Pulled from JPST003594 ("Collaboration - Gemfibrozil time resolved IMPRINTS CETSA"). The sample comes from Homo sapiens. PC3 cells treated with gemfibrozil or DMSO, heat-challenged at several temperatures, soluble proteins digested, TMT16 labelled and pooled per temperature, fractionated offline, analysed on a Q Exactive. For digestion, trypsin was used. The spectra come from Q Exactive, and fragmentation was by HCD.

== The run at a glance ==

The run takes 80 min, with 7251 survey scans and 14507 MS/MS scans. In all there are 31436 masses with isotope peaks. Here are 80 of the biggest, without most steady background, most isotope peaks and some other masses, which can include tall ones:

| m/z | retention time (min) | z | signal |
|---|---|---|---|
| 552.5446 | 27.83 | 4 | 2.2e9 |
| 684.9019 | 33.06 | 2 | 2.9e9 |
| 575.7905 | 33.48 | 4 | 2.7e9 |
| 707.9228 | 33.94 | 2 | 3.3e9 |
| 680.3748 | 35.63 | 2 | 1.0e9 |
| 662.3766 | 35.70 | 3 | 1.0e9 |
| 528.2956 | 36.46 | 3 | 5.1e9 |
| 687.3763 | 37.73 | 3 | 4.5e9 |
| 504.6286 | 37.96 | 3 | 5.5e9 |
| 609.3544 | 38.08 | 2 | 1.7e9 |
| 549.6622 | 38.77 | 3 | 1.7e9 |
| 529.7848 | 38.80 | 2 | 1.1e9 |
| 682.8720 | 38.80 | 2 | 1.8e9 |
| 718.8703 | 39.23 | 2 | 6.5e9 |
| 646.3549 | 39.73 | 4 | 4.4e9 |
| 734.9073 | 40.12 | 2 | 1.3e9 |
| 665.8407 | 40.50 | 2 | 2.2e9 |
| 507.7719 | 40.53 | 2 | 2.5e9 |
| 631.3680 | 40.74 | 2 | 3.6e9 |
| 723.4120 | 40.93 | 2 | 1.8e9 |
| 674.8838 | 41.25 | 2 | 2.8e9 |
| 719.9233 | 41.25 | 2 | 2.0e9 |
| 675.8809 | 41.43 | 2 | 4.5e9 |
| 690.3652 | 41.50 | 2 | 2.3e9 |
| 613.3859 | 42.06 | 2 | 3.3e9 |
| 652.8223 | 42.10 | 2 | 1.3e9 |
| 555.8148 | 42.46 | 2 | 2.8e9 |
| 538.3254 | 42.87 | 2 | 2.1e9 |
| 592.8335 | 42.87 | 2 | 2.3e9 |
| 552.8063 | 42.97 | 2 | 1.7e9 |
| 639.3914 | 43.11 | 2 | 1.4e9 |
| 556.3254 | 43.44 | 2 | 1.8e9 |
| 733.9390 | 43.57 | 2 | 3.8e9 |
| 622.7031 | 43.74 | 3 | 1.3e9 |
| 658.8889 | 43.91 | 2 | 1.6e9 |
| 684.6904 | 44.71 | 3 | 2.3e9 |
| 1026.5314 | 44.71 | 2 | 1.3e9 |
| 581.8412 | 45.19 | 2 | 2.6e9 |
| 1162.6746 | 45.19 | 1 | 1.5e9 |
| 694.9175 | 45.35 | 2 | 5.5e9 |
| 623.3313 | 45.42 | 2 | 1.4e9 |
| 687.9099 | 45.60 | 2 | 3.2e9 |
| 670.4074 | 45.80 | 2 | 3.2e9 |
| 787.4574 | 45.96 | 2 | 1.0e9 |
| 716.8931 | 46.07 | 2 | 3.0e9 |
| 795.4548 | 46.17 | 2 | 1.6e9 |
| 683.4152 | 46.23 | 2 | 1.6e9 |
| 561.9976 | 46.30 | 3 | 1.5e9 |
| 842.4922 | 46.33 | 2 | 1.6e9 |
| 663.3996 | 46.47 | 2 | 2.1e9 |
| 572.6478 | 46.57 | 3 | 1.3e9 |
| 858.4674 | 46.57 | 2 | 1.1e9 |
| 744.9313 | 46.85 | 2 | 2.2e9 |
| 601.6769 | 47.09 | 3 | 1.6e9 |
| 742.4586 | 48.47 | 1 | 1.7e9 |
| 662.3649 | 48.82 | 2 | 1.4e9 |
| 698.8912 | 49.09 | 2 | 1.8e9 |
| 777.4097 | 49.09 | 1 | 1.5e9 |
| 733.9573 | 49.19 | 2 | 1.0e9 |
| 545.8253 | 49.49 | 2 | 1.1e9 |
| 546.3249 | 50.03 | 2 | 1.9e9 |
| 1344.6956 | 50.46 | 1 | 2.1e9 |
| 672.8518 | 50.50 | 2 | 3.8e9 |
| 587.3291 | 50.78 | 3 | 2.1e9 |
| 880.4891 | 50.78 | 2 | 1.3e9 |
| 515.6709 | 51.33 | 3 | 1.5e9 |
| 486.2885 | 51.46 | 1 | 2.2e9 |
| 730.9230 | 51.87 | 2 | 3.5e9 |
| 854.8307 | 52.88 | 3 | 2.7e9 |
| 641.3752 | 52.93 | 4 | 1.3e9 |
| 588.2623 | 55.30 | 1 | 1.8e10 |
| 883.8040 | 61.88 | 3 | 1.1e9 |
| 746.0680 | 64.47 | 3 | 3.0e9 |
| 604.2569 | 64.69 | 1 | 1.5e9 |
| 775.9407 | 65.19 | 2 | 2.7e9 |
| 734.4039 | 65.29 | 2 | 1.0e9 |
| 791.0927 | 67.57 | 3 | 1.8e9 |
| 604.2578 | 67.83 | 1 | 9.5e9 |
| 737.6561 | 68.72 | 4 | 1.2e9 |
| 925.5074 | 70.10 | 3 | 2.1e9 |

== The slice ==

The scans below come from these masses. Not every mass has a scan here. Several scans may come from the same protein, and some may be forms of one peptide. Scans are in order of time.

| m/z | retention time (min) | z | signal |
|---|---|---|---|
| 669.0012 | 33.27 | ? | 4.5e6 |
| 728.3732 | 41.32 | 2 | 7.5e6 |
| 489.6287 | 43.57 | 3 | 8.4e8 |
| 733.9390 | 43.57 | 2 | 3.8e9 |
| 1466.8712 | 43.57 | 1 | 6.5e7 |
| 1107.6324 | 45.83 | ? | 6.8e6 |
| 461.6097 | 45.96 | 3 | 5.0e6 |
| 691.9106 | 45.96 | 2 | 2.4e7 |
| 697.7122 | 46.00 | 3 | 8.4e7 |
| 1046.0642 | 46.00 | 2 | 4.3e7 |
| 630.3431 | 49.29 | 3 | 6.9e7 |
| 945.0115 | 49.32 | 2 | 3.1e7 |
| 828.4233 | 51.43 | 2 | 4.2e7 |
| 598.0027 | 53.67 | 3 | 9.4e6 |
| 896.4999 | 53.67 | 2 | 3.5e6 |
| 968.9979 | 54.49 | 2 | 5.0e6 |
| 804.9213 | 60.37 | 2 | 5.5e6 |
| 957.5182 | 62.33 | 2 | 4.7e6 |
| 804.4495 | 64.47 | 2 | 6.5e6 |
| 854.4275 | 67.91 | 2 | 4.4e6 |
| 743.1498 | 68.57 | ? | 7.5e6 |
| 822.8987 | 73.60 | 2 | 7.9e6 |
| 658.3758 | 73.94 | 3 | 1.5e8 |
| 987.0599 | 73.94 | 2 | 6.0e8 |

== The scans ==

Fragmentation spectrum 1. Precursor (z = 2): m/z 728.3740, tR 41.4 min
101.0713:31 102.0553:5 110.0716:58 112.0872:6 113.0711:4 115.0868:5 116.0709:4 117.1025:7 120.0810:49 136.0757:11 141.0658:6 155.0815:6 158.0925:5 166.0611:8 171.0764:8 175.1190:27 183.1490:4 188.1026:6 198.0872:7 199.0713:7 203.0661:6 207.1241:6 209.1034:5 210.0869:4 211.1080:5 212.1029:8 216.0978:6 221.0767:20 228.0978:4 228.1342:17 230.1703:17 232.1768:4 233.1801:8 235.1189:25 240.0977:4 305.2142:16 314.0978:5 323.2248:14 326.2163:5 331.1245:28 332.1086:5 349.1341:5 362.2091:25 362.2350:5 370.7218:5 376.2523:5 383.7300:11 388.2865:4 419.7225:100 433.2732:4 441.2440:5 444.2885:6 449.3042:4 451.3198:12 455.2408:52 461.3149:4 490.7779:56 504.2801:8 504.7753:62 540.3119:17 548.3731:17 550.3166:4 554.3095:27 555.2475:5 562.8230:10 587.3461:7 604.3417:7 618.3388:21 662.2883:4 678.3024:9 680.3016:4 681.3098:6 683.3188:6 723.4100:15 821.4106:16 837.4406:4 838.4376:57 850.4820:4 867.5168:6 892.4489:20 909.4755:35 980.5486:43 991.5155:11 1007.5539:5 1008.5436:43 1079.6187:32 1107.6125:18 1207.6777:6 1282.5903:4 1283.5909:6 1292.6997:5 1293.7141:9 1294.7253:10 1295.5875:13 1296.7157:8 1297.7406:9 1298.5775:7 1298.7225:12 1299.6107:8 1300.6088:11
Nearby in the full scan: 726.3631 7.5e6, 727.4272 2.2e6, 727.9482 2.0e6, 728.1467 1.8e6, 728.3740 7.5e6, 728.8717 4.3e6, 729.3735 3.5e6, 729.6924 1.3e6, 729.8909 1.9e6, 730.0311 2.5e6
Best candidate: [+304.2071]-RFDDAVVQSD
Est. probability: 99%
Close rivals: none in contention
Protein: Heat shock cognate 71 kDa protein (HSPA8, P11142)
Labelled peaks: {"Q immonium": 101.0713, "R-17 immonium": 112.0872, "F immonium": 120.0810, "y2-18": 203.0661, "y2": 221.0767, "intact tag": 305.2142, "y3-18": 331.1245, "y3-17": 332.1086, "y3": 349.1341, "b5^2": 455.2408, "b1": 461.3149, "b6^2": 504.7753, "b7^2": 554.3095, "b8^2": 618.3388, "b3": 723.4100, "b4-17": 821.4106, "b4": 838.4376, "b5-17": 892.4489, "b5": 909.4755, "a6": 980.5486, "b6-17": 991.5155, "b6": 1008.5436, "a7": 1079.6187, "b7": 1107.6125}

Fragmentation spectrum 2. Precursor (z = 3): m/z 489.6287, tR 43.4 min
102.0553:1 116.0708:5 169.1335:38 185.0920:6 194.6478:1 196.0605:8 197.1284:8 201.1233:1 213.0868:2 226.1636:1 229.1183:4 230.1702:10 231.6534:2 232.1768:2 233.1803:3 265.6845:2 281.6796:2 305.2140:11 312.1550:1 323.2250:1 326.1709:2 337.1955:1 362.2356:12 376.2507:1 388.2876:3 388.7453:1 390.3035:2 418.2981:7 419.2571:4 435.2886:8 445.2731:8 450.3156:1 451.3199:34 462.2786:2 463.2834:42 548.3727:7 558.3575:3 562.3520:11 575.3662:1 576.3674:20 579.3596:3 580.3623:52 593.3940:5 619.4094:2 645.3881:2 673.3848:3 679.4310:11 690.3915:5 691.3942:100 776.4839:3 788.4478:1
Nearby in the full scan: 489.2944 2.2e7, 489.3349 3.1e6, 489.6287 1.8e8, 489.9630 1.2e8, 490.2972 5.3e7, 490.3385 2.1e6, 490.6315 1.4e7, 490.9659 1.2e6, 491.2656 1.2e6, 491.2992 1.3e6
Best candidate: [+304.2071]-GTLDPVEK[+304.2071]
Est. probability: 99%
Close rivals: none in contention
Protein: Heat shock cognate 71 kDa protein (HSPA8, P11142)
Labelled peaks: {"E immonium": 102.0553, "int. PV-28": 169.1335, "int. DP-28": 185.0920, "int. PV": 197.1284, "int. LD-28": 201.1233, "int. DP": 213.0868, "y1^2": 226.1636, "int. LD": 229.1183, "y2-18^2": 281.6796, "intact tag": 305.2140, "int. DPV": 312.1550, "int. LDP": 326.1709, "b1": 362.2356, "y4^2": 388.7453, "a2": 435.2886, "b2-18": 445.2731, "y1": 451.3199, "b2": 463.2834, "a3": 548.3727, "b3-18": 558.3575, "y2-18": 562.3520, "b3": 576.3674, "y2": 580.3623, "b4-18": 673.3848, "y3": 679.4310, "b4": 691.3942, "y4": 776.4839, "b5": 788.4478}

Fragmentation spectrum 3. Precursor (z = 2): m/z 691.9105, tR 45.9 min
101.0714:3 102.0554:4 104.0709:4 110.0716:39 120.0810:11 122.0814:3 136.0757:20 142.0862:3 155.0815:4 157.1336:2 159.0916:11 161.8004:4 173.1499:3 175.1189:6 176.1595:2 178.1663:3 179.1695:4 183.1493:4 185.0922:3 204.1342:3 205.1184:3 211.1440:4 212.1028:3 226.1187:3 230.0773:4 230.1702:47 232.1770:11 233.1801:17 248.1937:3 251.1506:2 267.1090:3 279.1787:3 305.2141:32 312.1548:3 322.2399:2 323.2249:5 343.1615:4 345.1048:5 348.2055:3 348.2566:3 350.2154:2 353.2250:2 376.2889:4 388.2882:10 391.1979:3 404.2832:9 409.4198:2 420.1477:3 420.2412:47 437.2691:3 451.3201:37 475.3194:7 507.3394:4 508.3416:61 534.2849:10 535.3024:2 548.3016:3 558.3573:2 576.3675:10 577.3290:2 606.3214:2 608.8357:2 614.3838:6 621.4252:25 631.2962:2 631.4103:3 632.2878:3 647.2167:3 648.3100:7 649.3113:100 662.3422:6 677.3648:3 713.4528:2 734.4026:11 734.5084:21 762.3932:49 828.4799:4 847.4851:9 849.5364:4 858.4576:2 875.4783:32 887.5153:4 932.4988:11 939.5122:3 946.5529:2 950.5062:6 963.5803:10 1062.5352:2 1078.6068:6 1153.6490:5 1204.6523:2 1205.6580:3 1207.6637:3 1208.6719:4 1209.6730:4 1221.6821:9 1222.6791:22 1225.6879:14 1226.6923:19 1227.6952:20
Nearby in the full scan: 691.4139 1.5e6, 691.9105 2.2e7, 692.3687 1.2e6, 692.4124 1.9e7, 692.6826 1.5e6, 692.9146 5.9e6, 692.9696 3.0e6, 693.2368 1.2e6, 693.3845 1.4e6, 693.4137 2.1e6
Best candidate: [+304.2071]-DNN[+0.9840]LLGK[+304.2071]
Est. probability: 99%
Close rivals: none in contention
Protein: Heat shock cognate 71 kDa protein (HSPA8, P11142) (or a close relative)
Labelled peaks: {"int. NN[+0.9840]": 230.0773, "intact tag": 305.2141, "int. NN[+0.9840]L": 343.1615, "b1": 420.2412, "y1": 451.3201, "y2": 508.3416, "b2": 534.2849, "y3": 621.4252, "b3-18": 631.2962, "b3-17": 632.2878, "b3": 649.3113, "a4": 734.4026, "y4": 734.5084, "b4": 762.3932, "a5": 847.4851, "y5": 849.5364, "b5-17": 858.4576, "b5": 875.4783, "b6": 932.4988, "y6-17": 946.5529, "y6": 963.5803}

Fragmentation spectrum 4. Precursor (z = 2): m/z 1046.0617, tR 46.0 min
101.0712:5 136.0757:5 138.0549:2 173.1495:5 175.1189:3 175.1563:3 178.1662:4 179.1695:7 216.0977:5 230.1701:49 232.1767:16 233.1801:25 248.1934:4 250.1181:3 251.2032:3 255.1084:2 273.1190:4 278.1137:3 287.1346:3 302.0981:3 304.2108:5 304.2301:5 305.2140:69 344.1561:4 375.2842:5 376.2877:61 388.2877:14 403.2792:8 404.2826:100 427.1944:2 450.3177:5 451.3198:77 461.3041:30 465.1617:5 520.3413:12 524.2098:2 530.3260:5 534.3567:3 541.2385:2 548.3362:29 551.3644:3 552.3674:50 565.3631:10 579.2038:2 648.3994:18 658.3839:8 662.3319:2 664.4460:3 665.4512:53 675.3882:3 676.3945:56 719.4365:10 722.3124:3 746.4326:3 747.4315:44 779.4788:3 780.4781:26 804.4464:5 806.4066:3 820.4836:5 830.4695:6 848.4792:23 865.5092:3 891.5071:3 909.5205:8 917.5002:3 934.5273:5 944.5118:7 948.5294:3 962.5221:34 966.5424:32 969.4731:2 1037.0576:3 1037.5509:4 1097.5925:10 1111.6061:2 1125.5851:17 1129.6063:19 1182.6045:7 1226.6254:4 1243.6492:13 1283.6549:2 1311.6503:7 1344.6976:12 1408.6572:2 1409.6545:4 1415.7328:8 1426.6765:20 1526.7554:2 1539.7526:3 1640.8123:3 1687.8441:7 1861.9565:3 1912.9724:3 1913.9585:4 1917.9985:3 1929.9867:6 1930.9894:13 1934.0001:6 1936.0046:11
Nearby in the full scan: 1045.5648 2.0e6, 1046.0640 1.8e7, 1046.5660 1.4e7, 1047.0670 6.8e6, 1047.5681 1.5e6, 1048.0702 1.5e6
Best candidate: [+304.2071]-VGSQATNYGEDLTK[+304.2071]
Est. probability: 99%
Close rivals: none in contention
Protein: Reticulocalbin-1 (RCN1, Q15293)
Labelled peaks: {"Q immonium": 101.0712, "Y immonium": 136.0757, "int. SQ": 216.0977, "int. NY-28": 250.1181, "int. GSQ-18": 255.1084, "int. GSQ": 273.1190, "int. NY": 278.1137, "int. SQA": 287.1346, "int. GED": 302.0981, "intact tag": 305.2140, "int. GSQA": 344.1561, "a1": 376.2877, "b1": 404.2826, "y1": 451.3198, "b2": 461.3041, "int. YGED": 465.1617, "a3": 520.3413, "b3-18": 530.3260, "y2-18": 534.3567, "b3": 548.3362, "y2": 552.3674, "a4": 648.3994, "b4-18": 658.3839, "y3": 665.4512, "b4": 676.3945, "a5": 719.4365, "b5": 747.4315, "y4": 780.4781, "a6": 820.4836, "b6-18": 830.4695, "b6": 848.4792, "y5-18": 891.5071, "y5": 909.5205, "a7": 934.5273, "b7-18": 944.5118, "y6-18": 948.5294, "b7": 962.5221, "y6": 966.5424, "precursor-18^2": 1037.0576, "precursor-17^2": 1037.5509, "a8": 1097.5925, "b8": 1125.5851, "y7": 1129.6063, "b9": 1182.6045, "y8-17": 1226.6254, "y8": 1243.6492, "a10": 1283.6549, "b10": 1311.6503, "y9": 1344.6976, "b11-18": 1408.6572, "b11-17": 1409.6545, "y10": 1415.7328, "b11": 1426.6765, "y11-17": 1526.7554, "b12": 1539.7526, "b13": 1640.8123, "y13": 1687.8441}

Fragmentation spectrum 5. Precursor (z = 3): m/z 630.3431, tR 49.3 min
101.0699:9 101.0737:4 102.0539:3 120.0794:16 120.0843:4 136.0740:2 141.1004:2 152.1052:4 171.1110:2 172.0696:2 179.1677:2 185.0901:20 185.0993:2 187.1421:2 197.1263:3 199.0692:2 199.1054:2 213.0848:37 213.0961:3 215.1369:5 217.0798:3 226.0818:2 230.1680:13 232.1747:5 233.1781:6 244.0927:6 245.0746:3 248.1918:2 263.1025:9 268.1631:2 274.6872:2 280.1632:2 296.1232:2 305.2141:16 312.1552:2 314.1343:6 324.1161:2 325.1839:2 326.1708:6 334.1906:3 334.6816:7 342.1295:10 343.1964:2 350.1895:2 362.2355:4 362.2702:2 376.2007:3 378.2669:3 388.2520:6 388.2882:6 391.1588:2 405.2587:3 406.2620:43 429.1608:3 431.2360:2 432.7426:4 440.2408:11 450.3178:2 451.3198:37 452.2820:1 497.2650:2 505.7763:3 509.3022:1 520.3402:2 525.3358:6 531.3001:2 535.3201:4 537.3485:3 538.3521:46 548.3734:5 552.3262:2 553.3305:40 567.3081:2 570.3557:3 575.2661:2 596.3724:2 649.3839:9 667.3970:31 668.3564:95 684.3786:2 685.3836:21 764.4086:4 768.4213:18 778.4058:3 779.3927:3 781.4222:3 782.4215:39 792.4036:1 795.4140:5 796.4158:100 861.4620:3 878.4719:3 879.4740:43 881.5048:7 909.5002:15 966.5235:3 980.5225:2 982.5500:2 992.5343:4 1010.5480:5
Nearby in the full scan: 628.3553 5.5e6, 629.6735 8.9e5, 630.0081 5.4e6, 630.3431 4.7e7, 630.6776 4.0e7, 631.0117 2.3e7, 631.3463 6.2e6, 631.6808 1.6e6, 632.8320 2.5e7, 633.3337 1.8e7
Best candidate: [+304.2071]-TFDQLTPDESK[+304.2071]
Est. probability: 99%
Close rivals: none in contention
Protein: Reticulocalbin-1 (RCN1, Q15293)
Labelled peaks: {"Q immonium": 101.0699, "E immonium": 102.0539, "F immonium": 120.0794, "int. PD-28": 185.0901, "int. LT-28": 187.1421, "int. LT-18": 197.1263, "int. ES-18": 199.0692, "int. PD": 213.0848, "int. LT": 215.1369, "int. ES": 217.0798, "int. DQ": 244.0927, "int. DE": 245.0746, "int. FD": 263.1025, "int. TPD-18": 296.1232, "intact tag": 305.2141, "int. TPD": 314.1343, "int. PDE-18": 324.1161, "int. PDE": 342.1295, "int. QLT": 343.1964, "a1": 378.2669, "int. FDQ": 391.1588, "b1": 406.2620, "int. PDES": 429.1608, "y5-18^2": 431.2360, "y5^2": 440.2408, "y1": 451.3198, "y2-18": 520.3402, "a2": 525.3358, "b2-18": 535.3201, "y2": 538.3521, "b2": 553.3305, "y3-18": 649.3839, "y3": 667.3970, "b3": 668.3564, "y4-18": 764.4086, "a4": 768.4213, "b4-18": 778.4058, "b4-17": 779.3927, "y4": 782.4215, "b4": 796.4158, "y5-18": 861.4620, "y5": 879.4740, "a5": 881.5048, "b5": 909.5002, "y6": 980.5225, "a6": 982.5500, "b6-18": 992.5343, "b6": 1010.5480}

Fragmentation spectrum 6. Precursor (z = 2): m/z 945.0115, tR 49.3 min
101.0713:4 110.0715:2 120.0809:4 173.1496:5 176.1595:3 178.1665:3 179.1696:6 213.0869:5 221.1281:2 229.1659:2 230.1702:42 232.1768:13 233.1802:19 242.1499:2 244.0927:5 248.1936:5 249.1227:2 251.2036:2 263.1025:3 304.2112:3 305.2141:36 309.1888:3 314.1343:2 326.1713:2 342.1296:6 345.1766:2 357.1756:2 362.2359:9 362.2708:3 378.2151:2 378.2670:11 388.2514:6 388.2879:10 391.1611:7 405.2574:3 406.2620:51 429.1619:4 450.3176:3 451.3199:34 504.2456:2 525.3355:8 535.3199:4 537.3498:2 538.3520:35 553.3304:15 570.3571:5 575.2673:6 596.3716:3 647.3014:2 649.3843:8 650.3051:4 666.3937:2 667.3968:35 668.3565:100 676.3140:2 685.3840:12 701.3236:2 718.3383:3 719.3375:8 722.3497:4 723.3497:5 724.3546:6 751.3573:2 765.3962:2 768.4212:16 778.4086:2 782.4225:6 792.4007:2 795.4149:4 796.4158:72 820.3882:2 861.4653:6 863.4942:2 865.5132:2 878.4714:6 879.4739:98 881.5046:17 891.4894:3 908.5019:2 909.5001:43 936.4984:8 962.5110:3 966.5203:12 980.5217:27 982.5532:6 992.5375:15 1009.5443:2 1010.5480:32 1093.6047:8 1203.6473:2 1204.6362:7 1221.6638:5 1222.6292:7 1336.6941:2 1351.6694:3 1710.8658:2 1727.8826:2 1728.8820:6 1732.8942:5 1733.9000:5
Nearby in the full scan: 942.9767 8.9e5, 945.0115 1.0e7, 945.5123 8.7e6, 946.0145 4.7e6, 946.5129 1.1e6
Same neutral mass as scan 5, at another charge and at about the same time. The peaks in common include scan 5's b5, b6, y1, y2, y3, y4, y5 and y6.
Best candidate: [+304.2071]-TFDQLTPDESK[+304.2071]
Est. probability: 99%
Close rivals: none in contention
Protein: Reticulocalbin-1 (RCN1, Q15293)
Labelled peaks: {"Q immonium": 101.0713, "F immonium": 120.0809, "int. PD": 213.0869, "int. QL": 242.1499, "int. DQ": 244.0927, "int. FD": 263.1025, "intact tag": 305.2141, "int. TPD": 314.1343, "int. PDE": 342.1296, "int. DQL": 357.1756, "a1": 378.2670, "int. FDQ": 391.1611, "b1": 406.2620, "int. PDES": 429.1619, "y1": 451.3199, "int. FDQL": 504.2456, "a2": 525.3355, "b2-18": 535.3199, "y2": 538.3520, "b2": 553.3304, "y3-18": 649.3843, "y3": 667.3968, "b3": 668.3565, "y4-17": 765.3962, "a4": 768.4212, "b4-18": 778.4086, "y4": 782.4225, "b4": 796.4158, "y5-18": 861.4653, "y5": 879.4739, "a5": 881.5046, "b5-18": 891.4894, "b5": 909.5001, "precursor-17^2": 936.4984, "y6-18": 962.5110, "y6": 980.5217, "a6": 982.5532, "b6-18": 992.5375, "b6": 1010.5480, "y7": 1093.6047, "y8-18": 1203.6473, "y8": 1221.6638, "b8": 1222.6292, "y9": 1336.6941, "b9": 1351.6694}

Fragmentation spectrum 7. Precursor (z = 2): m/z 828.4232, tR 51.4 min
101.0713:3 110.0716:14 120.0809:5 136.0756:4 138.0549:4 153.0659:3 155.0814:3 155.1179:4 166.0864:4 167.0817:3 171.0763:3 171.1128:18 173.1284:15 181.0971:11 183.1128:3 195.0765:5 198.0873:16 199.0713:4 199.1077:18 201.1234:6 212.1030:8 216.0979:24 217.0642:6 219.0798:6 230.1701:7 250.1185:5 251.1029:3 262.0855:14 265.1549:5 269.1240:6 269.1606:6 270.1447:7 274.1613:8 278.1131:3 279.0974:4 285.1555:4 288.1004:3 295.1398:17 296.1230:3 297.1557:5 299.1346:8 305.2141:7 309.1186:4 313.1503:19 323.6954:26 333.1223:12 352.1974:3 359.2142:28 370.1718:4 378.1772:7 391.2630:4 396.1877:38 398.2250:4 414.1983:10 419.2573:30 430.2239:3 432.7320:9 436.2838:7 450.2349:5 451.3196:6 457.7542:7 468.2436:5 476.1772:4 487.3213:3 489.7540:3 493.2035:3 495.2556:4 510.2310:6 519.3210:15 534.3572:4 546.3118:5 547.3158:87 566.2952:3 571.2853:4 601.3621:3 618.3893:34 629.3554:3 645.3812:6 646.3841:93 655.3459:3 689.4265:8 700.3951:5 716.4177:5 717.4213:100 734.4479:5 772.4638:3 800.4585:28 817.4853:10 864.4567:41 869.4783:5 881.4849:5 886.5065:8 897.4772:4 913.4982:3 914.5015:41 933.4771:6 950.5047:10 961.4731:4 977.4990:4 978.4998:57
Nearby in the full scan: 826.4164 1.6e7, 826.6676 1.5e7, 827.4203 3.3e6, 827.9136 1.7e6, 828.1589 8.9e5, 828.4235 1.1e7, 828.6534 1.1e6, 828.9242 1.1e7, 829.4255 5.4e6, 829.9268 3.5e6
Best candidate: [+304.2071]-NQVAM[+15.9949]NPTNTVF
Est. probability: 99%
Close rivals: none in contention
Protein: Heat shock cognate 71 kDa protein (HSPA8, P11142)
Labelled peaks: {"Q immonium": 101.0713, "F immonium": 120.0809, "y1": 166.0864, "int. VA": 171.1128, "int. TV-28": 173.1284, "int. PT-18": 181.0971, "int. TV-18": 183.1128, "int. TN-18": 198.0873, "int. PT": 199.1077, "int. TV": 201.1234, "int. NP": 212.1030, "int. TN": 216.0979, "int. AM[+15.9949]": 219.0798, "int. M[+15.9949]N": 262.0855, "y2": 265.1549, "int. NPT-18": 295.1398, "intact tag": 305.2141, "int. NPT": 313.1503, "int. AM[+15.9949]N": 333.1223, "a1": 391.2630, "int. PTNT": 414.1983, "b1": 419.2573, "a2": 519.3210, "b2": 547.3158, "a3": 618.3893, "b3-17": 629.3554, "b3": 646.3841, "a4": 689.4265, "b4-17": 700.3951, "b4": 717.4213, "b5-64": 800.4585, "b5": 864.4567, "b6-64": 914.5015, "a6": 950.5047, "b6-17": 961.4731, "b6": 978.4998}

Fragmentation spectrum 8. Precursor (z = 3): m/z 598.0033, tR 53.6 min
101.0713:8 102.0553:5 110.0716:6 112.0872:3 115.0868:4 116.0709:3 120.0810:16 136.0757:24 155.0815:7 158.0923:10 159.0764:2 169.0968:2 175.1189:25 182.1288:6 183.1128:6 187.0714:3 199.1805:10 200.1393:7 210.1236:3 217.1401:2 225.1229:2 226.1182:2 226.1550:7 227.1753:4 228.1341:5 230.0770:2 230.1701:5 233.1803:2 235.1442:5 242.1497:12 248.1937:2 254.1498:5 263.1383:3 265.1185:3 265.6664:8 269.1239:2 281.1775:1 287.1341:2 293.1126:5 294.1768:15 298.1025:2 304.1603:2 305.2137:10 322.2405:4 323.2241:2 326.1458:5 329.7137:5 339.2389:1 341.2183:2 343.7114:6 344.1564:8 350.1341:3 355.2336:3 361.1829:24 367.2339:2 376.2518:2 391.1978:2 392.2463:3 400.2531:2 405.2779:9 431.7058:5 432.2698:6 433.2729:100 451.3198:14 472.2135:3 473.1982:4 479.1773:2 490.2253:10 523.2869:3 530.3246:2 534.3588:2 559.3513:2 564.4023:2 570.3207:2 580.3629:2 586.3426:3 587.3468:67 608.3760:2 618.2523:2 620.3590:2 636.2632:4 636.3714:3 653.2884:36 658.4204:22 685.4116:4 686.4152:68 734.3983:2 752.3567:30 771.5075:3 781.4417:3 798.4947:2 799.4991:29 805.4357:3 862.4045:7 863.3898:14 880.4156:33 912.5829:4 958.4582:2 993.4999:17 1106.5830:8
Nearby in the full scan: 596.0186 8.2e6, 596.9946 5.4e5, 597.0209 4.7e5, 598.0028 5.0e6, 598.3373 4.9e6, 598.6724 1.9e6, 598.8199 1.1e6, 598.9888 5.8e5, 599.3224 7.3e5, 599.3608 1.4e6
Best candidate: [+304.2071]-QPGVLIQVYEGER
Est. probability: 99%
Close rivals: none in contention
Protein: Heat shock cognate 71 kDa protein (HSPA8, P11142) (or a close relative)
Labelled peaks: {"Q immonium": 101.0713, "E immonium": 102.0553, "R-17 immonium": 112.0872, "Y immonium": 136.0757, "int. PG": 155.0815, "y1-17": 158.0923, "int. EG-28": 159.0764, "y1": 175.1189, "int. EG": 187.0714, "int. LI-28": 199.1805, "int. QV-28": 200.1393, "int. LI": 227.1753, "int. QV": 228.1341, "int. VY-28": 235.1442, "int. IQ": 242.1497, "int. PGV": 254.1498, "int. VY": 263.1383, "int. YE-28": 265.1185, "y2-17": 287.1341, "int. YE": 293.1126, "y2": 304.1603, "intact tag": 305.2137, "int. IQV": 341.2183, "y3-17": 344.1564, "int. YEG": 350.1341, "int. LIQ": 355.2336, "y3": 361.1829, "int. PGVL": 367.2339, "int. QVY": 391.1978, "a1": 405.2779, "y7-18^2": 431.7058, "b1": 433.2729, "y4-18": 472.2135, "y4-17": 473.1982, "int. YEGE": 479.1773, "y4": 490.2253, "b2": 530.3246, "a3": 559.3513, "b3-17": 570.3207, "b3": 587.3468, "int. PGVLIQ": 608.3760, "y5-17": 636.2632, "y5": 653.2884, "a4": 658.4204, "b4": 686.4152, "y6": 752.3567, "a5": 771.5075, "b5": 799.4991, "y7-18": 862.4045, "y7-17": 863.3898, "y7": 880.4156, "b6": 912.5829, "y8": 993.4999, "y9": 1106.5830}

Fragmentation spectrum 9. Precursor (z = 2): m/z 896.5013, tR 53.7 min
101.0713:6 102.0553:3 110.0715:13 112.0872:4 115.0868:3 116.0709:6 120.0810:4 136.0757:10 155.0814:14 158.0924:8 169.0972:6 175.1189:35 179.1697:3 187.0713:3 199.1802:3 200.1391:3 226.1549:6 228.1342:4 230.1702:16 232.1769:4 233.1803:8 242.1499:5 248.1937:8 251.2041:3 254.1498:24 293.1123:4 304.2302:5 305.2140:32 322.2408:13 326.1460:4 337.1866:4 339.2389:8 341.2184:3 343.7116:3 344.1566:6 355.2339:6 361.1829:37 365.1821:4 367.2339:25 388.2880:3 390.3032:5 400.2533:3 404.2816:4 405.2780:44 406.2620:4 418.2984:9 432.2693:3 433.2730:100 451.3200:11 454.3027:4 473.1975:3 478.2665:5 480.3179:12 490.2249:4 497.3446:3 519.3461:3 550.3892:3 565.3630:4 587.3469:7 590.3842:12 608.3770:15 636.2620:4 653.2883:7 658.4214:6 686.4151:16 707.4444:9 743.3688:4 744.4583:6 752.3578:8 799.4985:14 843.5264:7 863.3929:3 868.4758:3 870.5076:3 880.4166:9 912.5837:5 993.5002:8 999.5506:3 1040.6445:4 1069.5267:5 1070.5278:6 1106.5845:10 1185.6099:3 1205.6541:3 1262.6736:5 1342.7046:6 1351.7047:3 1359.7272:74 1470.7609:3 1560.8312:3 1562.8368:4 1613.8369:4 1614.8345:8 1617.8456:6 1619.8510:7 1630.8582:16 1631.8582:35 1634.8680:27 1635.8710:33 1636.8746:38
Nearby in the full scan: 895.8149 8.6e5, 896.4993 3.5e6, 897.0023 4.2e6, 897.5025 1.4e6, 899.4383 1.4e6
Same neutral mass as scan 8, in a different charge state and at about the same time. Recurring here: scan 8's y1, y3, y4, y5, y6, y7, y8 and y9.
Best candidate: [+304.2071]-QPGVLIQVYEGER
Est. probability: 99%
Close rivals: none in contention
Protein: Heat shock cognate 71 kDa protein (HSPA8, P11142) (or a close relative)
Labelled peaks: {"Q immonium": 101.0713, "E immonium": 102.0553, "R-17 immonium": 112.0872, "Y immonium": 136.0757, "int. PG": 155.0814, "y1-17": 158.0924, "y1": 175.1189, "int. EG": 187.0713, "int. QV-28": 200.1391, "int. QV": 228.1342, "int. IQ": 242.1499, "int. PGV": 254.1498, "int. YE": 293.1123, "intact tag": 305.2140, "int. IQV": 341.2184, "y3-17": 344.1566, "int. LIQ": 355.2339, "y3": 361.1829, "int. PGVL": 367.2339, "a1": 405.2780, "b1": 433.2730, "int. VLIQ": 454.3027, "y4-17": 473.1975, "int. PGVLI": 480.3179, "y4": 490.2249, "b3": 587.3469, "int. PGVLIQ": 608.3770, "y5-17": 636.2620, "y5": 653.2883, "a4": 658.4214, "b4": 686.4151, "y6": 752.3578, "b5": 799.4985, "y7-17": 863.3929, "y7": 880.4166, "b6": 912.5837, "y8": 993.5002, "b7": 1040.6445, "y9": 1106.5845, "y10": 1205.6541, "y11": 1262.6736, "y12-17": 1342.7046, "y12": 1359.7272}

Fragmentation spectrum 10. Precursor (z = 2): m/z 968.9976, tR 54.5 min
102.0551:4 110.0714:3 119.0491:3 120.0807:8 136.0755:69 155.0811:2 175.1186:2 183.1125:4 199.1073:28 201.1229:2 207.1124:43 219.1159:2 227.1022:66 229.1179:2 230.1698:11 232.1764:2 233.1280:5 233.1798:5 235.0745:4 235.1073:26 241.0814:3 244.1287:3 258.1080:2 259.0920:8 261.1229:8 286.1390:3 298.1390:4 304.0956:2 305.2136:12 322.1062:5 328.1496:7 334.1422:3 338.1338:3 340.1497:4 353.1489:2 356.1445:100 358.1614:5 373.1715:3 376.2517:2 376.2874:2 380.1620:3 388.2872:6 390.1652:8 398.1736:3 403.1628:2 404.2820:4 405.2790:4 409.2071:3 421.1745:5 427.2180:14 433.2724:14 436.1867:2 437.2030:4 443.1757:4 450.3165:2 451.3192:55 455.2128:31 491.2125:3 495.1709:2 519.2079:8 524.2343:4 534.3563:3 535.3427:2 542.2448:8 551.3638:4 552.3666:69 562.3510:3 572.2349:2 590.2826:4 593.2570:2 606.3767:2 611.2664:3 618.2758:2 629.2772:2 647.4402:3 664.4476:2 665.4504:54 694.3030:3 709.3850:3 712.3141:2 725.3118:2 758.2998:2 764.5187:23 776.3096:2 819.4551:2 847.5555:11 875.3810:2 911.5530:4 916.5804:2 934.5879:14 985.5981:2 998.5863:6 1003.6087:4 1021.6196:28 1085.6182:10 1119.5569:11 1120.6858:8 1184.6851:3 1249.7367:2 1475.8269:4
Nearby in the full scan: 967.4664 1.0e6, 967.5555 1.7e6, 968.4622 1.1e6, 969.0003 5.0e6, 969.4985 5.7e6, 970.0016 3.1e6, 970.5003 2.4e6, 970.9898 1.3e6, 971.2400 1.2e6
Best candidate: SFYPEEVSSM[+15.9949]VLTK[+304.2071]
Est. probability: 99%
Close rivals: none in contention
Protein: Heat shock cognate 71 kDa protein (HSPA8, P11142)
Labelled peaks: {"E immonium": 102.0551, "F immonium": 120.0807, "Y immonium": 136.0755, "a2": 207.1124, "b2": 235.1073, "int. SSM[+15.9949]-18": 304.0956, "intact tag": 305.2136, "int. SSM[+15.9949]": 322.1062, "int. SM[+15.9949]V": 334.1422, "int. PEE-18": 338.1338, "int. EEV-18": 340.1497, "int. PEE": 356.1445, "int. EEV": 358.1614, "b3-18": 380.1620, "int. YPE": 390.1652, "b3": 398.1736, "int. VSSM[+15.9949]": 421.1745, "y1": 451.3192, "int. PEEV": 455.2128, "int. YPEE": 519.2079, "y2-18": 534.3563, "y2-17": 535.3427, "int. PEEVS": 542.2448, "y2": 552.3666, "int. PEEVSS": 629.2772, "y3-18": 647.4402, "y3": 665.4504, "y4": 764.5187, "y5-64": 847.5555, "y5": 911.5530, "y6-64": 934.5879, "y6": 998.5863, "y7-64": 1021.6196, "y7": 1085.6182, "y8-64": 1120.6858, "y8": 1184.6851, "y9-64": 1249.7367, "y11-64": 1475.8269}

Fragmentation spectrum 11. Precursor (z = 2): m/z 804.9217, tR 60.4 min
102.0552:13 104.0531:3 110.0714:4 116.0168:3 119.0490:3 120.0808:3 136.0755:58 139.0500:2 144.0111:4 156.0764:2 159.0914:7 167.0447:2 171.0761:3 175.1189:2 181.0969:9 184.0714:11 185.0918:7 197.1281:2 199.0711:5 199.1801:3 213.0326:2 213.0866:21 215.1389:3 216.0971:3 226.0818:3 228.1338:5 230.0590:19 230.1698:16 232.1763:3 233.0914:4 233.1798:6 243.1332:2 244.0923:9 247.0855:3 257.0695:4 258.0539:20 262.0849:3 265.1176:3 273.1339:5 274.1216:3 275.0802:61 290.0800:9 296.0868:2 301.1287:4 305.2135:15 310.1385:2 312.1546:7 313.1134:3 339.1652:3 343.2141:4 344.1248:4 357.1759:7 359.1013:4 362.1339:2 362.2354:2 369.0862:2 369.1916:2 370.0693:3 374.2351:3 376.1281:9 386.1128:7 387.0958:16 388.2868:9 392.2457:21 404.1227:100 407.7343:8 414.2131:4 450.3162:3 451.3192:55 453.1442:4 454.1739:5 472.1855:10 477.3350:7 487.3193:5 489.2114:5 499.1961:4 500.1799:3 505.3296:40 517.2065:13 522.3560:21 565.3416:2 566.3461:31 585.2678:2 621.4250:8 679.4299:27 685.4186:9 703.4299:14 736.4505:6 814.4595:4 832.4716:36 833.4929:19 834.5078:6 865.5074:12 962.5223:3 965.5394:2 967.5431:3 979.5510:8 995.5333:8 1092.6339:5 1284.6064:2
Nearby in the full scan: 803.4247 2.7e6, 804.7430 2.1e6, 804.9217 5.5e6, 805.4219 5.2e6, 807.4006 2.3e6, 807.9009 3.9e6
Best candidate: C[+57.0215]NEIINWLDK[+304.2071]
Est. probability: 99%
Close rivals: none in contention
Protein: Heat shock cognate 71 kDa protein (HSPA8, P11142)
Labelled peaks: {"E immonium": 102.0552, "W immonium": 159.0914, "a2": 247.0855, "b2-18": 257.0695, "b2-17": 258.0539, "b2": 275.0802, "intact tag": 305.2135, "int. NEI-18": 339.1652, "int. NEI": 357.1759, "a3": 376.1281, "b3-18": 386.1128, "b3-17": 387.0958, "b3": 404.1227, "int. INW": 414.2131, "y1": 451.3192, "a4": 489.2114, "b4-18": 499.1961, "b4-17": 500.1799, "b4": 517.2065, "y2": 566.3461, "y3": 679.4299, "y4": 865.5074, "y5-17": 962.5223, "y5": 979.5510, "y6": 1092.6339}

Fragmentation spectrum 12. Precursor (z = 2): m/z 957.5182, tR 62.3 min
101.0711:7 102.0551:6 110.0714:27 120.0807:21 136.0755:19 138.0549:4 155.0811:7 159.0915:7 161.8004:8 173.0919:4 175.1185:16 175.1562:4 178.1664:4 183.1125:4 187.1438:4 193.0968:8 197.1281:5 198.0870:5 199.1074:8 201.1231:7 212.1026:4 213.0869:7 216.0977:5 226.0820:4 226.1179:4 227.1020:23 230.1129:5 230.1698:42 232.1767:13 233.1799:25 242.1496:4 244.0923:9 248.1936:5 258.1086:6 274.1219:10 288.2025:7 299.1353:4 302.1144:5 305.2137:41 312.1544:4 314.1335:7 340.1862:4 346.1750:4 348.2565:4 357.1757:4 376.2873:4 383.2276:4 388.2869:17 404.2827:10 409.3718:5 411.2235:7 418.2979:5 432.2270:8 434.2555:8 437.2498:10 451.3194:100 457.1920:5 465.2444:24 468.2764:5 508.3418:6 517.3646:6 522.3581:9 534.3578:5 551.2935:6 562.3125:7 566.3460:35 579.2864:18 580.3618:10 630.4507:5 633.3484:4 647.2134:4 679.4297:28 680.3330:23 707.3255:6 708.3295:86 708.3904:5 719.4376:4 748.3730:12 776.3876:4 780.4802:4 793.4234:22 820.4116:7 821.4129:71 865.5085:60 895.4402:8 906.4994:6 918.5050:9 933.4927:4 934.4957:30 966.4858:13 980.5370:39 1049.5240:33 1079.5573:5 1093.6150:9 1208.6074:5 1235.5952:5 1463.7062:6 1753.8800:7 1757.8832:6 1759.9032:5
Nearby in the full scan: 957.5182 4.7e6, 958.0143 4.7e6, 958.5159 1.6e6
Relative to scan 11, the neutral mass is about 305.19 Da heavier. Shared peaks include scan 11's y1, y2, y3 and y4.
Best candidate: [+304.2071]-C[+57.0215]NEIIN[+0.9840]WLDK[+304.2071]
Est. probability: 99%
Close rivals: none in contention
Protein: Heat shock cognate 71 kDa protein (HSPA8, P11142)
Labelled peaks: {"E immonium": 102.0551, "W immonium": 159.0915, "int. NE-28": 216.0977, "int. NE-18": 226.0820, "int. NE": 244.0923, "int. N[+0.9840]W": 302.1144, "intact tag": 305.2137, "int. NEI": 357.1757, "a1": 437.2498, "y1": 451.3194, "b1": 465.2444, "a2": 551.2935, "y2": 566.3460, "b2": 579.2864, "y3": 679.4297, "a3": 680.3330, "b3": 708.3295, "a4": 793.4234, "b4": 821.4129, "y4": 865.5085, "a5": 906.4994, "b5": 934.4957, "y5": 980.5370, "b6": 1049.5240, "y6": 1093.6150, "b7": 1235.5952, "b9": 1463.7062}

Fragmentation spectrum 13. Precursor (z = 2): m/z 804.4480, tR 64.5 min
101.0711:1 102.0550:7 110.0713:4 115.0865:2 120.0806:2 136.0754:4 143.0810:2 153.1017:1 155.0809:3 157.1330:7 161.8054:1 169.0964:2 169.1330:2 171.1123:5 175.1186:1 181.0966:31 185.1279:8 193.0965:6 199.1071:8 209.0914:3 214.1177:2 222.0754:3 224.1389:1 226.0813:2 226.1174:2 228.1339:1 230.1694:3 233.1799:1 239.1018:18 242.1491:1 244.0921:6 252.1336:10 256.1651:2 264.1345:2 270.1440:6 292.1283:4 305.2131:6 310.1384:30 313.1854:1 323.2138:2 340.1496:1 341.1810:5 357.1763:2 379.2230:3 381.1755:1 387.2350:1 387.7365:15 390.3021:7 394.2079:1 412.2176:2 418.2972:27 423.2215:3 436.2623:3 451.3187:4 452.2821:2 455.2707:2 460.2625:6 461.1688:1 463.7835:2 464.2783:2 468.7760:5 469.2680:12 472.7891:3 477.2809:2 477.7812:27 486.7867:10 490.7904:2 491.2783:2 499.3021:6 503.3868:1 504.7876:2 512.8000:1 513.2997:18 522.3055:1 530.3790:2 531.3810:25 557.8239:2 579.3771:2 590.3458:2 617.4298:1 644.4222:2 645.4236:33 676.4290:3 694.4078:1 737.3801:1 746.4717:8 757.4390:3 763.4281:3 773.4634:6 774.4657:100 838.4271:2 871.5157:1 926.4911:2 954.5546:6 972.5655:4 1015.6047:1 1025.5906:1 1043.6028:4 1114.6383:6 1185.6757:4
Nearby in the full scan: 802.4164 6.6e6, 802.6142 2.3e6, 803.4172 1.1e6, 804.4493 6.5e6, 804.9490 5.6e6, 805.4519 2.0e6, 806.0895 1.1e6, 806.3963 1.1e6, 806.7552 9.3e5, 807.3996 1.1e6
Best candidate: [+304.2071]-IINEPTAAAIAYG
Est. probability: 99%
Close rivals: none in contention
Protein: Heat shock cognate 71 kDa protein (HSPA8, P11142) (or a close relative)
Labelled peaks: {"E immonium": 102.0550, "int. AA-28": 115.0865, "Y immonium": 136.0754, "int. AA": 143.0810, "int. AI-28": 157.1330, "int. PT-28": 171.1123, "int. PT-18": 181.0966, "int. AI": 185.1279, "int. PT": 199.1071, "int. AAA": 214.1177, "int. NE-18": 226.0813, "int. IN": 228.1339, "y2": 239.1018, "int. NE": 244.0921, "int. PTA-18": 252.1336, "int. AAI": 256.1651, "int. PTA": 270.1440, "y3-18": 292.1283, "intact tag": 305.2131, "y3": 310.1384, "int. PTAA": 341.1810, "int. INE": 357.1763, "a1": 390.3021, "int. PTAAA": 412.2176, "b1": 418.2972, "y4": 423.2215, "a2": 503.3868, "b2": 531.3810, "a3": 617.4298, "b3": 645.4236, "y8": 737.3801, "a4": 746.4717, "b4-17": 757.4390, "b4": 774.4657, "b5": 871.5157, "b6-18": 954.5546, "b6": 972.5655, "a7": 1015.6047, "b7-18": 1025.5906, "b7": 1043.6028, "b8": 1114.6383, "b9": 1185.6757}

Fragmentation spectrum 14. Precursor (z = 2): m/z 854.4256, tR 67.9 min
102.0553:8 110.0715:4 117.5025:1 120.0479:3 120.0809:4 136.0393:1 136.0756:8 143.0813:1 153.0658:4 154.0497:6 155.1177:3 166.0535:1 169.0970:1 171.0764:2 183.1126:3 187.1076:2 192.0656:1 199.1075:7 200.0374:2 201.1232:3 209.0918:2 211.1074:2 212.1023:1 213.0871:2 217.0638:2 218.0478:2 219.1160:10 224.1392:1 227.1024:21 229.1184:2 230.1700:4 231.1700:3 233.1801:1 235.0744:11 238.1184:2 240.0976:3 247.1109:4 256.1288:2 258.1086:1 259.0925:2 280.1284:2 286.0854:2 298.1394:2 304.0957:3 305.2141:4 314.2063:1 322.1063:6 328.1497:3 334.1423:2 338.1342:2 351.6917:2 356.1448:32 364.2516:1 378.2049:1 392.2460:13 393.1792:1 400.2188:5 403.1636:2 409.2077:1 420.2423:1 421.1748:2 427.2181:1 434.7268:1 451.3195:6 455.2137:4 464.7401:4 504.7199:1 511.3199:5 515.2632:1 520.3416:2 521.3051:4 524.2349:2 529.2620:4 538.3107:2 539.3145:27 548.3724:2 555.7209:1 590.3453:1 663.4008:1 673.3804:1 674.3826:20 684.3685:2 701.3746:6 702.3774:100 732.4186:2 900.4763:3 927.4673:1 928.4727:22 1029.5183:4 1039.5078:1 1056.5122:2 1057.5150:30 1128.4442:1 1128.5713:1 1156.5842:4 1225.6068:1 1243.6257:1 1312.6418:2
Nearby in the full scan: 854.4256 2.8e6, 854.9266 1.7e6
Best candidate: [+304.2071]-SFYPEEVSSM[+15.9949]VL
Est. probability: 99%
Close rivals: none in contention
Protein: Heat shock cognate 71 kDa protein (HSPA8, P11142)
Labelled peaks: {"E immonium": 102.0553, "F immonium": 120.0809, "Y immonium": 136.0756, "int. VS-18": 169.0970, "int. VS": 187.1076, "int. PE-28": 199.1075, "int. EV-28": 201.1232, "int. PE-18": 209.0918, "int. EV-18": 211.1074, "int. SM[+15.9949]-18": 217.0638, "int. M[+15.9949]V-28": 219.1160, "int. PE": 227.1024, "int. EV": 229.1184, "y2": 231.1700, "int. SM[+15.9949]": 235.0744, "int. M[+15.9949]V": 247.1109, "int. EE": 259.0925, "int. SSM[+15.9949]-18": 304.0957, "intact tag": 305.2141, "y3-64": 314.2063, "int. SSM[+15.9949]": 322.1063, "int. SM[+15.9949]V": 334.1423, "int. PEE-18": 338.1342, "int. PEE": 356.1448, "a1": 364.2516, "y3": 378.2049, "b1": 392.2460, "int. VSSM[+15.9949]": 421.1748, "int. PEEV": 455.2137, "a2": 511.3199, "b2-18": 521.3051, "b2": 539.3145, "a3": 674.3826, "b3-18": 684.3685, "b3": 702.3774, "a5": 900.4763, "b5": 928.4727, "a6": 1029.5183, "b6-18": 1039.5078, "b6": 1057.5150, "b7": 1156.5842, "b8-18": 1225.6068, "b8": 1243.6257, "b9-18": 1312.6418}

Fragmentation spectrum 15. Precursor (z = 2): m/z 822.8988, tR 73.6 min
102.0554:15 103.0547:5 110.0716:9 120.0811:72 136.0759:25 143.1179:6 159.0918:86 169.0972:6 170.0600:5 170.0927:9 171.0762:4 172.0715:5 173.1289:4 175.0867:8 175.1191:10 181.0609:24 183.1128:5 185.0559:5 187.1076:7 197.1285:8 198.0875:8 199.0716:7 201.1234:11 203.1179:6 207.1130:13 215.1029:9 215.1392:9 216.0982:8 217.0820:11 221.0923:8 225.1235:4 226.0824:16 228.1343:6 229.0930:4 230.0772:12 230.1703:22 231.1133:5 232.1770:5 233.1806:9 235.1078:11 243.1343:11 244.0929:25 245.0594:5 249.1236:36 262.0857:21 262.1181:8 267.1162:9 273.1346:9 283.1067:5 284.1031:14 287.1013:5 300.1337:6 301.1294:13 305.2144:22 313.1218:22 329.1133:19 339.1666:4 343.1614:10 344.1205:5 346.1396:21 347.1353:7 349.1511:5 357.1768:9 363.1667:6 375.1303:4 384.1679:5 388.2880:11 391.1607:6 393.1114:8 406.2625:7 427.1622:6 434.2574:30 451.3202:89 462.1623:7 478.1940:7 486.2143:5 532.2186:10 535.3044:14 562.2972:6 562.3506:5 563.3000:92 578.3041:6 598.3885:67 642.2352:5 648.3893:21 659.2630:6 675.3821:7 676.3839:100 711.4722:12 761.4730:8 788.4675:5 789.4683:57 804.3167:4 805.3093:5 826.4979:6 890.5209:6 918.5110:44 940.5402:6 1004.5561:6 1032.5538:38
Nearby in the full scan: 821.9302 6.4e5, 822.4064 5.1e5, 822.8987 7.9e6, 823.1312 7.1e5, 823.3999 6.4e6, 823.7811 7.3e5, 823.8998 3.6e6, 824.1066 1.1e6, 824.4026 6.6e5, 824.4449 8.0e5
Best candidate: [+304.2071]-EEILENWNM[+15.9949]F
Est. probability: 99%
Close rivals: none in contention
Protein: Reticulocalbin-1 (RCN1, Q15293)
Labelled peaks: {"E immonium": 102.0554, "F immonium": 120.0811, "W immonium": 159.0918, "y2-64": 249.1236, "intact tag": 305.2144, "y2": 313.1218, "int. LEN-18": 339.1666, "int. LEN": 357.1768, "y3-64": 363.1667, "a1": 406.2625, "y3": 427.1622, "b1": 434.2574, "a2": 535.3044, "b2": 563.3000, "a3": 648.3893, "b3": 676.3839, "a4": 761.4730, "b4": 789.4683, "a5": 890.5209, "b5": 918.5110, "a6": 1004.5561, "b6": 1032.5538}

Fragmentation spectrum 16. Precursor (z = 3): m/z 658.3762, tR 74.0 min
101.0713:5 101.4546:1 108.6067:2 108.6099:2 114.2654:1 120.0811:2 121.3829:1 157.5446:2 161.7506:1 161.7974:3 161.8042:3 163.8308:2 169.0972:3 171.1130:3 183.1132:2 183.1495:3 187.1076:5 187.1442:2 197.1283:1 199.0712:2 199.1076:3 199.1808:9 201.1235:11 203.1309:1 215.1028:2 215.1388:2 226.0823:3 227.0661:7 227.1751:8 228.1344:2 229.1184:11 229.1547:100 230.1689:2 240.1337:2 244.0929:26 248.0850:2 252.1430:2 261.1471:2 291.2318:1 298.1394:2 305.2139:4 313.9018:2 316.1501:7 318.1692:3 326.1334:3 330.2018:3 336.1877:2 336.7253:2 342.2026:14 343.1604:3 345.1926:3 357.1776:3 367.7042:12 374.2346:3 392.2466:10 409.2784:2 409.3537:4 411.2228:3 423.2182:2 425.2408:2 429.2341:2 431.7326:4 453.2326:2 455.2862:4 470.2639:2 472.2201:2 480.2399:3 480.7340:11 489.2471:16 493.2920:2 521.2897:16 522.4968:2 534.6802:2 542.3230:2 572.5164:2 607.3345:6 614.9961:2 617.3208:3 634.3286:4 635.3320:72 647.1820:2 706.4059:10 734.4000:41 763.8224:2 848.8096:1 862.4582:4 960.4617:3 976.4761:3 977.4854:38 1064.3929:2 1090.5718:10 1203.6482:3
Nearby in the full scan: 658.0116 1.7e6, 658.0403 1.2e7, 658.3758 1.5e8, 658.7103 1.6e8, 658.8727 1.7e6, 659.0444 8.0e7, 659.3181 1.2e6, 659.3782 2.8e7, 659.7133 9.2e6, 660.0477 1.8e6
Best candidate: [+304.2071]-SENVQDLLLLDVTPL
Est. probability: 99%
Close rivals: none in contention
Protein: Heat shock cognate 71 kDa protein (HSPA8, P11142) (or a close relative)
Labelled peaks: {"Q immonium": 101.0713, "int. TP-28": 171.1130, "int. VT-18": 183.1132, "int. DV-28": 187.1076, "int. TP": 199.1076, "int. LL-28": 199.1808, "int. VT": 201.1235, "int. DV": 215.1028, "int. EN-18": 226.0823, "int. LL": 227.1751, "int. VQ": 228.1344, "int. DL": 229.1184, "y2": 229.1547, "int. EN": 244.0929, "int. DVT-18": 298.1394, "intact tag": 305.2139, "int. DVT": 316.1501, "y3": 330.2018, "int. DLL": 342.2026, "int. ENV": 343.1604, "int. QDL": 357.1776, "b1": 392.2466, "int. LDVT": 429.2341, "int. DLLL": 455.2862, "int. QDLL": 470.2639, "a2": 493.2920, "b2": 521.2897, "a3": 607.3345, "b3-18": 617.3208, "b3": 635.3320, "a4": 706.4059, "b4": 734.4000, "b5": 862.4582, "b6-17": 960.4617, "b6": 977.4854, "b7": 1090.5718, "b8": 1203.6482}

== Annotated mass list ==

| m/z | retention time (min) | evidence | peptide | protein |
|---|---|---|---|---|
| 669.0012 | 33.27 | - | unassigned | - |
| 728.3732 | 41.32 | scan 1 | [+304.2071]-RFDDAVVQSD | HSPA8 |
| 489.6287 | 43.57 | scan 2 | [+304.2071]-GTLDPVEK[+304.2071] | HSPA8 |
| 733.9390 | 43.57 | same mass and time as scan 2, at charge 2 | [+304.2071]-GTLDPVEK[+304.2071] | HSPA8 |
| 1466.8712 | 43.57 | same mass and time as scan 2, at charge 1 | [+304.2071]-GTLDPVEK[+304.2071] | HSPA8 |
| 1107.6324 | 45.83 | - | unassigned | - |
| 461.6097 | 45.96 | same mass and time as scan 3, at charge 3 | [+304.2071]-DNN[+0.9840]LLGK[+304.2071] | HSPA8 (or a close relative) |
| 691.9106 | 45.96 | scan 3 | [+304.2071]-DNN[+0.9840]LLGK[+304.2071] | HSPA8 (or a close relative) |
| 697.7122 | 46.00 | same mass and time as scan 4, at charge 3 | [+304.2071]-VGSQATNYGEDLTK[+304.2071] | RCN1 |
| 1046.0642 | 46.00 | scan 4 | [+304.2071]-VGSQATNYGEDLTK[+304.2071] | RCN1 |
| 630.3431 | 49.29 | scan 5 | [+304.2071]-TFDQLTPDESK[+304.2071] | RCN1 |
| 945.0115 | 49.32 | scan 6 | [+304.2071]-TFDQLTPDESK[+304.2071] | RCN1 |
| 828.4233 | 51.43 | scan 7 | [+304.2071]-NQVAM[+15.9949]NPTNTVF | HSPA8 |
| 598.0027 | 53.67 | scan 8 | [+304.2071]-QPGVLIQVYEGER | HSPA8 (or a close relative) |
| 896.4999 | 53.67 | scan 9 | [+304.2071]-QPGVLIQVYEGER | HSPA8 (or a close relative) |
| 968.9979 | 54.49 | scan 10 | SFYPEEVSSM[+15.9949]VLTK[+304.2071] | HSPA8 |
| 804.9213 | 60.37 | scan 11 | C[+57.0215]NEIINWLDK[+304.2071] | HSPA8 |
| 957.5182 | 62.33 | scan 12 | [+304.2071]-C[+57.0215]NEIIN[+0.9840]WLDK[+304.2071] | HSPA8 |
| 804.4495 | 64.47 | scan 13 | [+304.2071]-IINEPTAAAIAYG | HSPA8 (or a close relative) |
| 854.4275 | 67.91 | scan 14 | [+304.2071]-SFYPEEVSSM[+15.9949]VL | HSPA8 |
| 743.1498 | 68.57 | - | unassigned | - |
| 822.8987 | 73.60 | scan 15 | [+304.2071]-EEILENWNM[+15.9949]F | RCN1 |
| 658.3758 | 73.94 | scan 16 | [+304.2071]-SENVQDLLLLDVTPL | HSPA8 (or a close relative) |
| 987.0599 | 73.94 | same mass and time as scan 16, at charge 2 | [+304.2071]-SENVQDLLLLDVTPL | HSPA8 (or a close relative) |

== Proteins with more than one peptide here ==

- Scans 1, 2, 3, 7, 8, 9, 10, 11, 12, 13, 14 and 16: 10 peptides of Heat shock cognate 71 kDa protein (HSPA8, P11142). These scans cover residues 57-68, 77-86, 113-126, 172-184, 312-319, 385-399, 435-447, 452-458 and 574-583 of its 646 residues. 4 of the peptides could also come from a close relative.
- Scans 4, 5, 6 and 15: 3 peptides of Reticulocalbin-1 (RCN1, Q15293). These scans cover residues 71-81 and 303-326 of its 331 residues.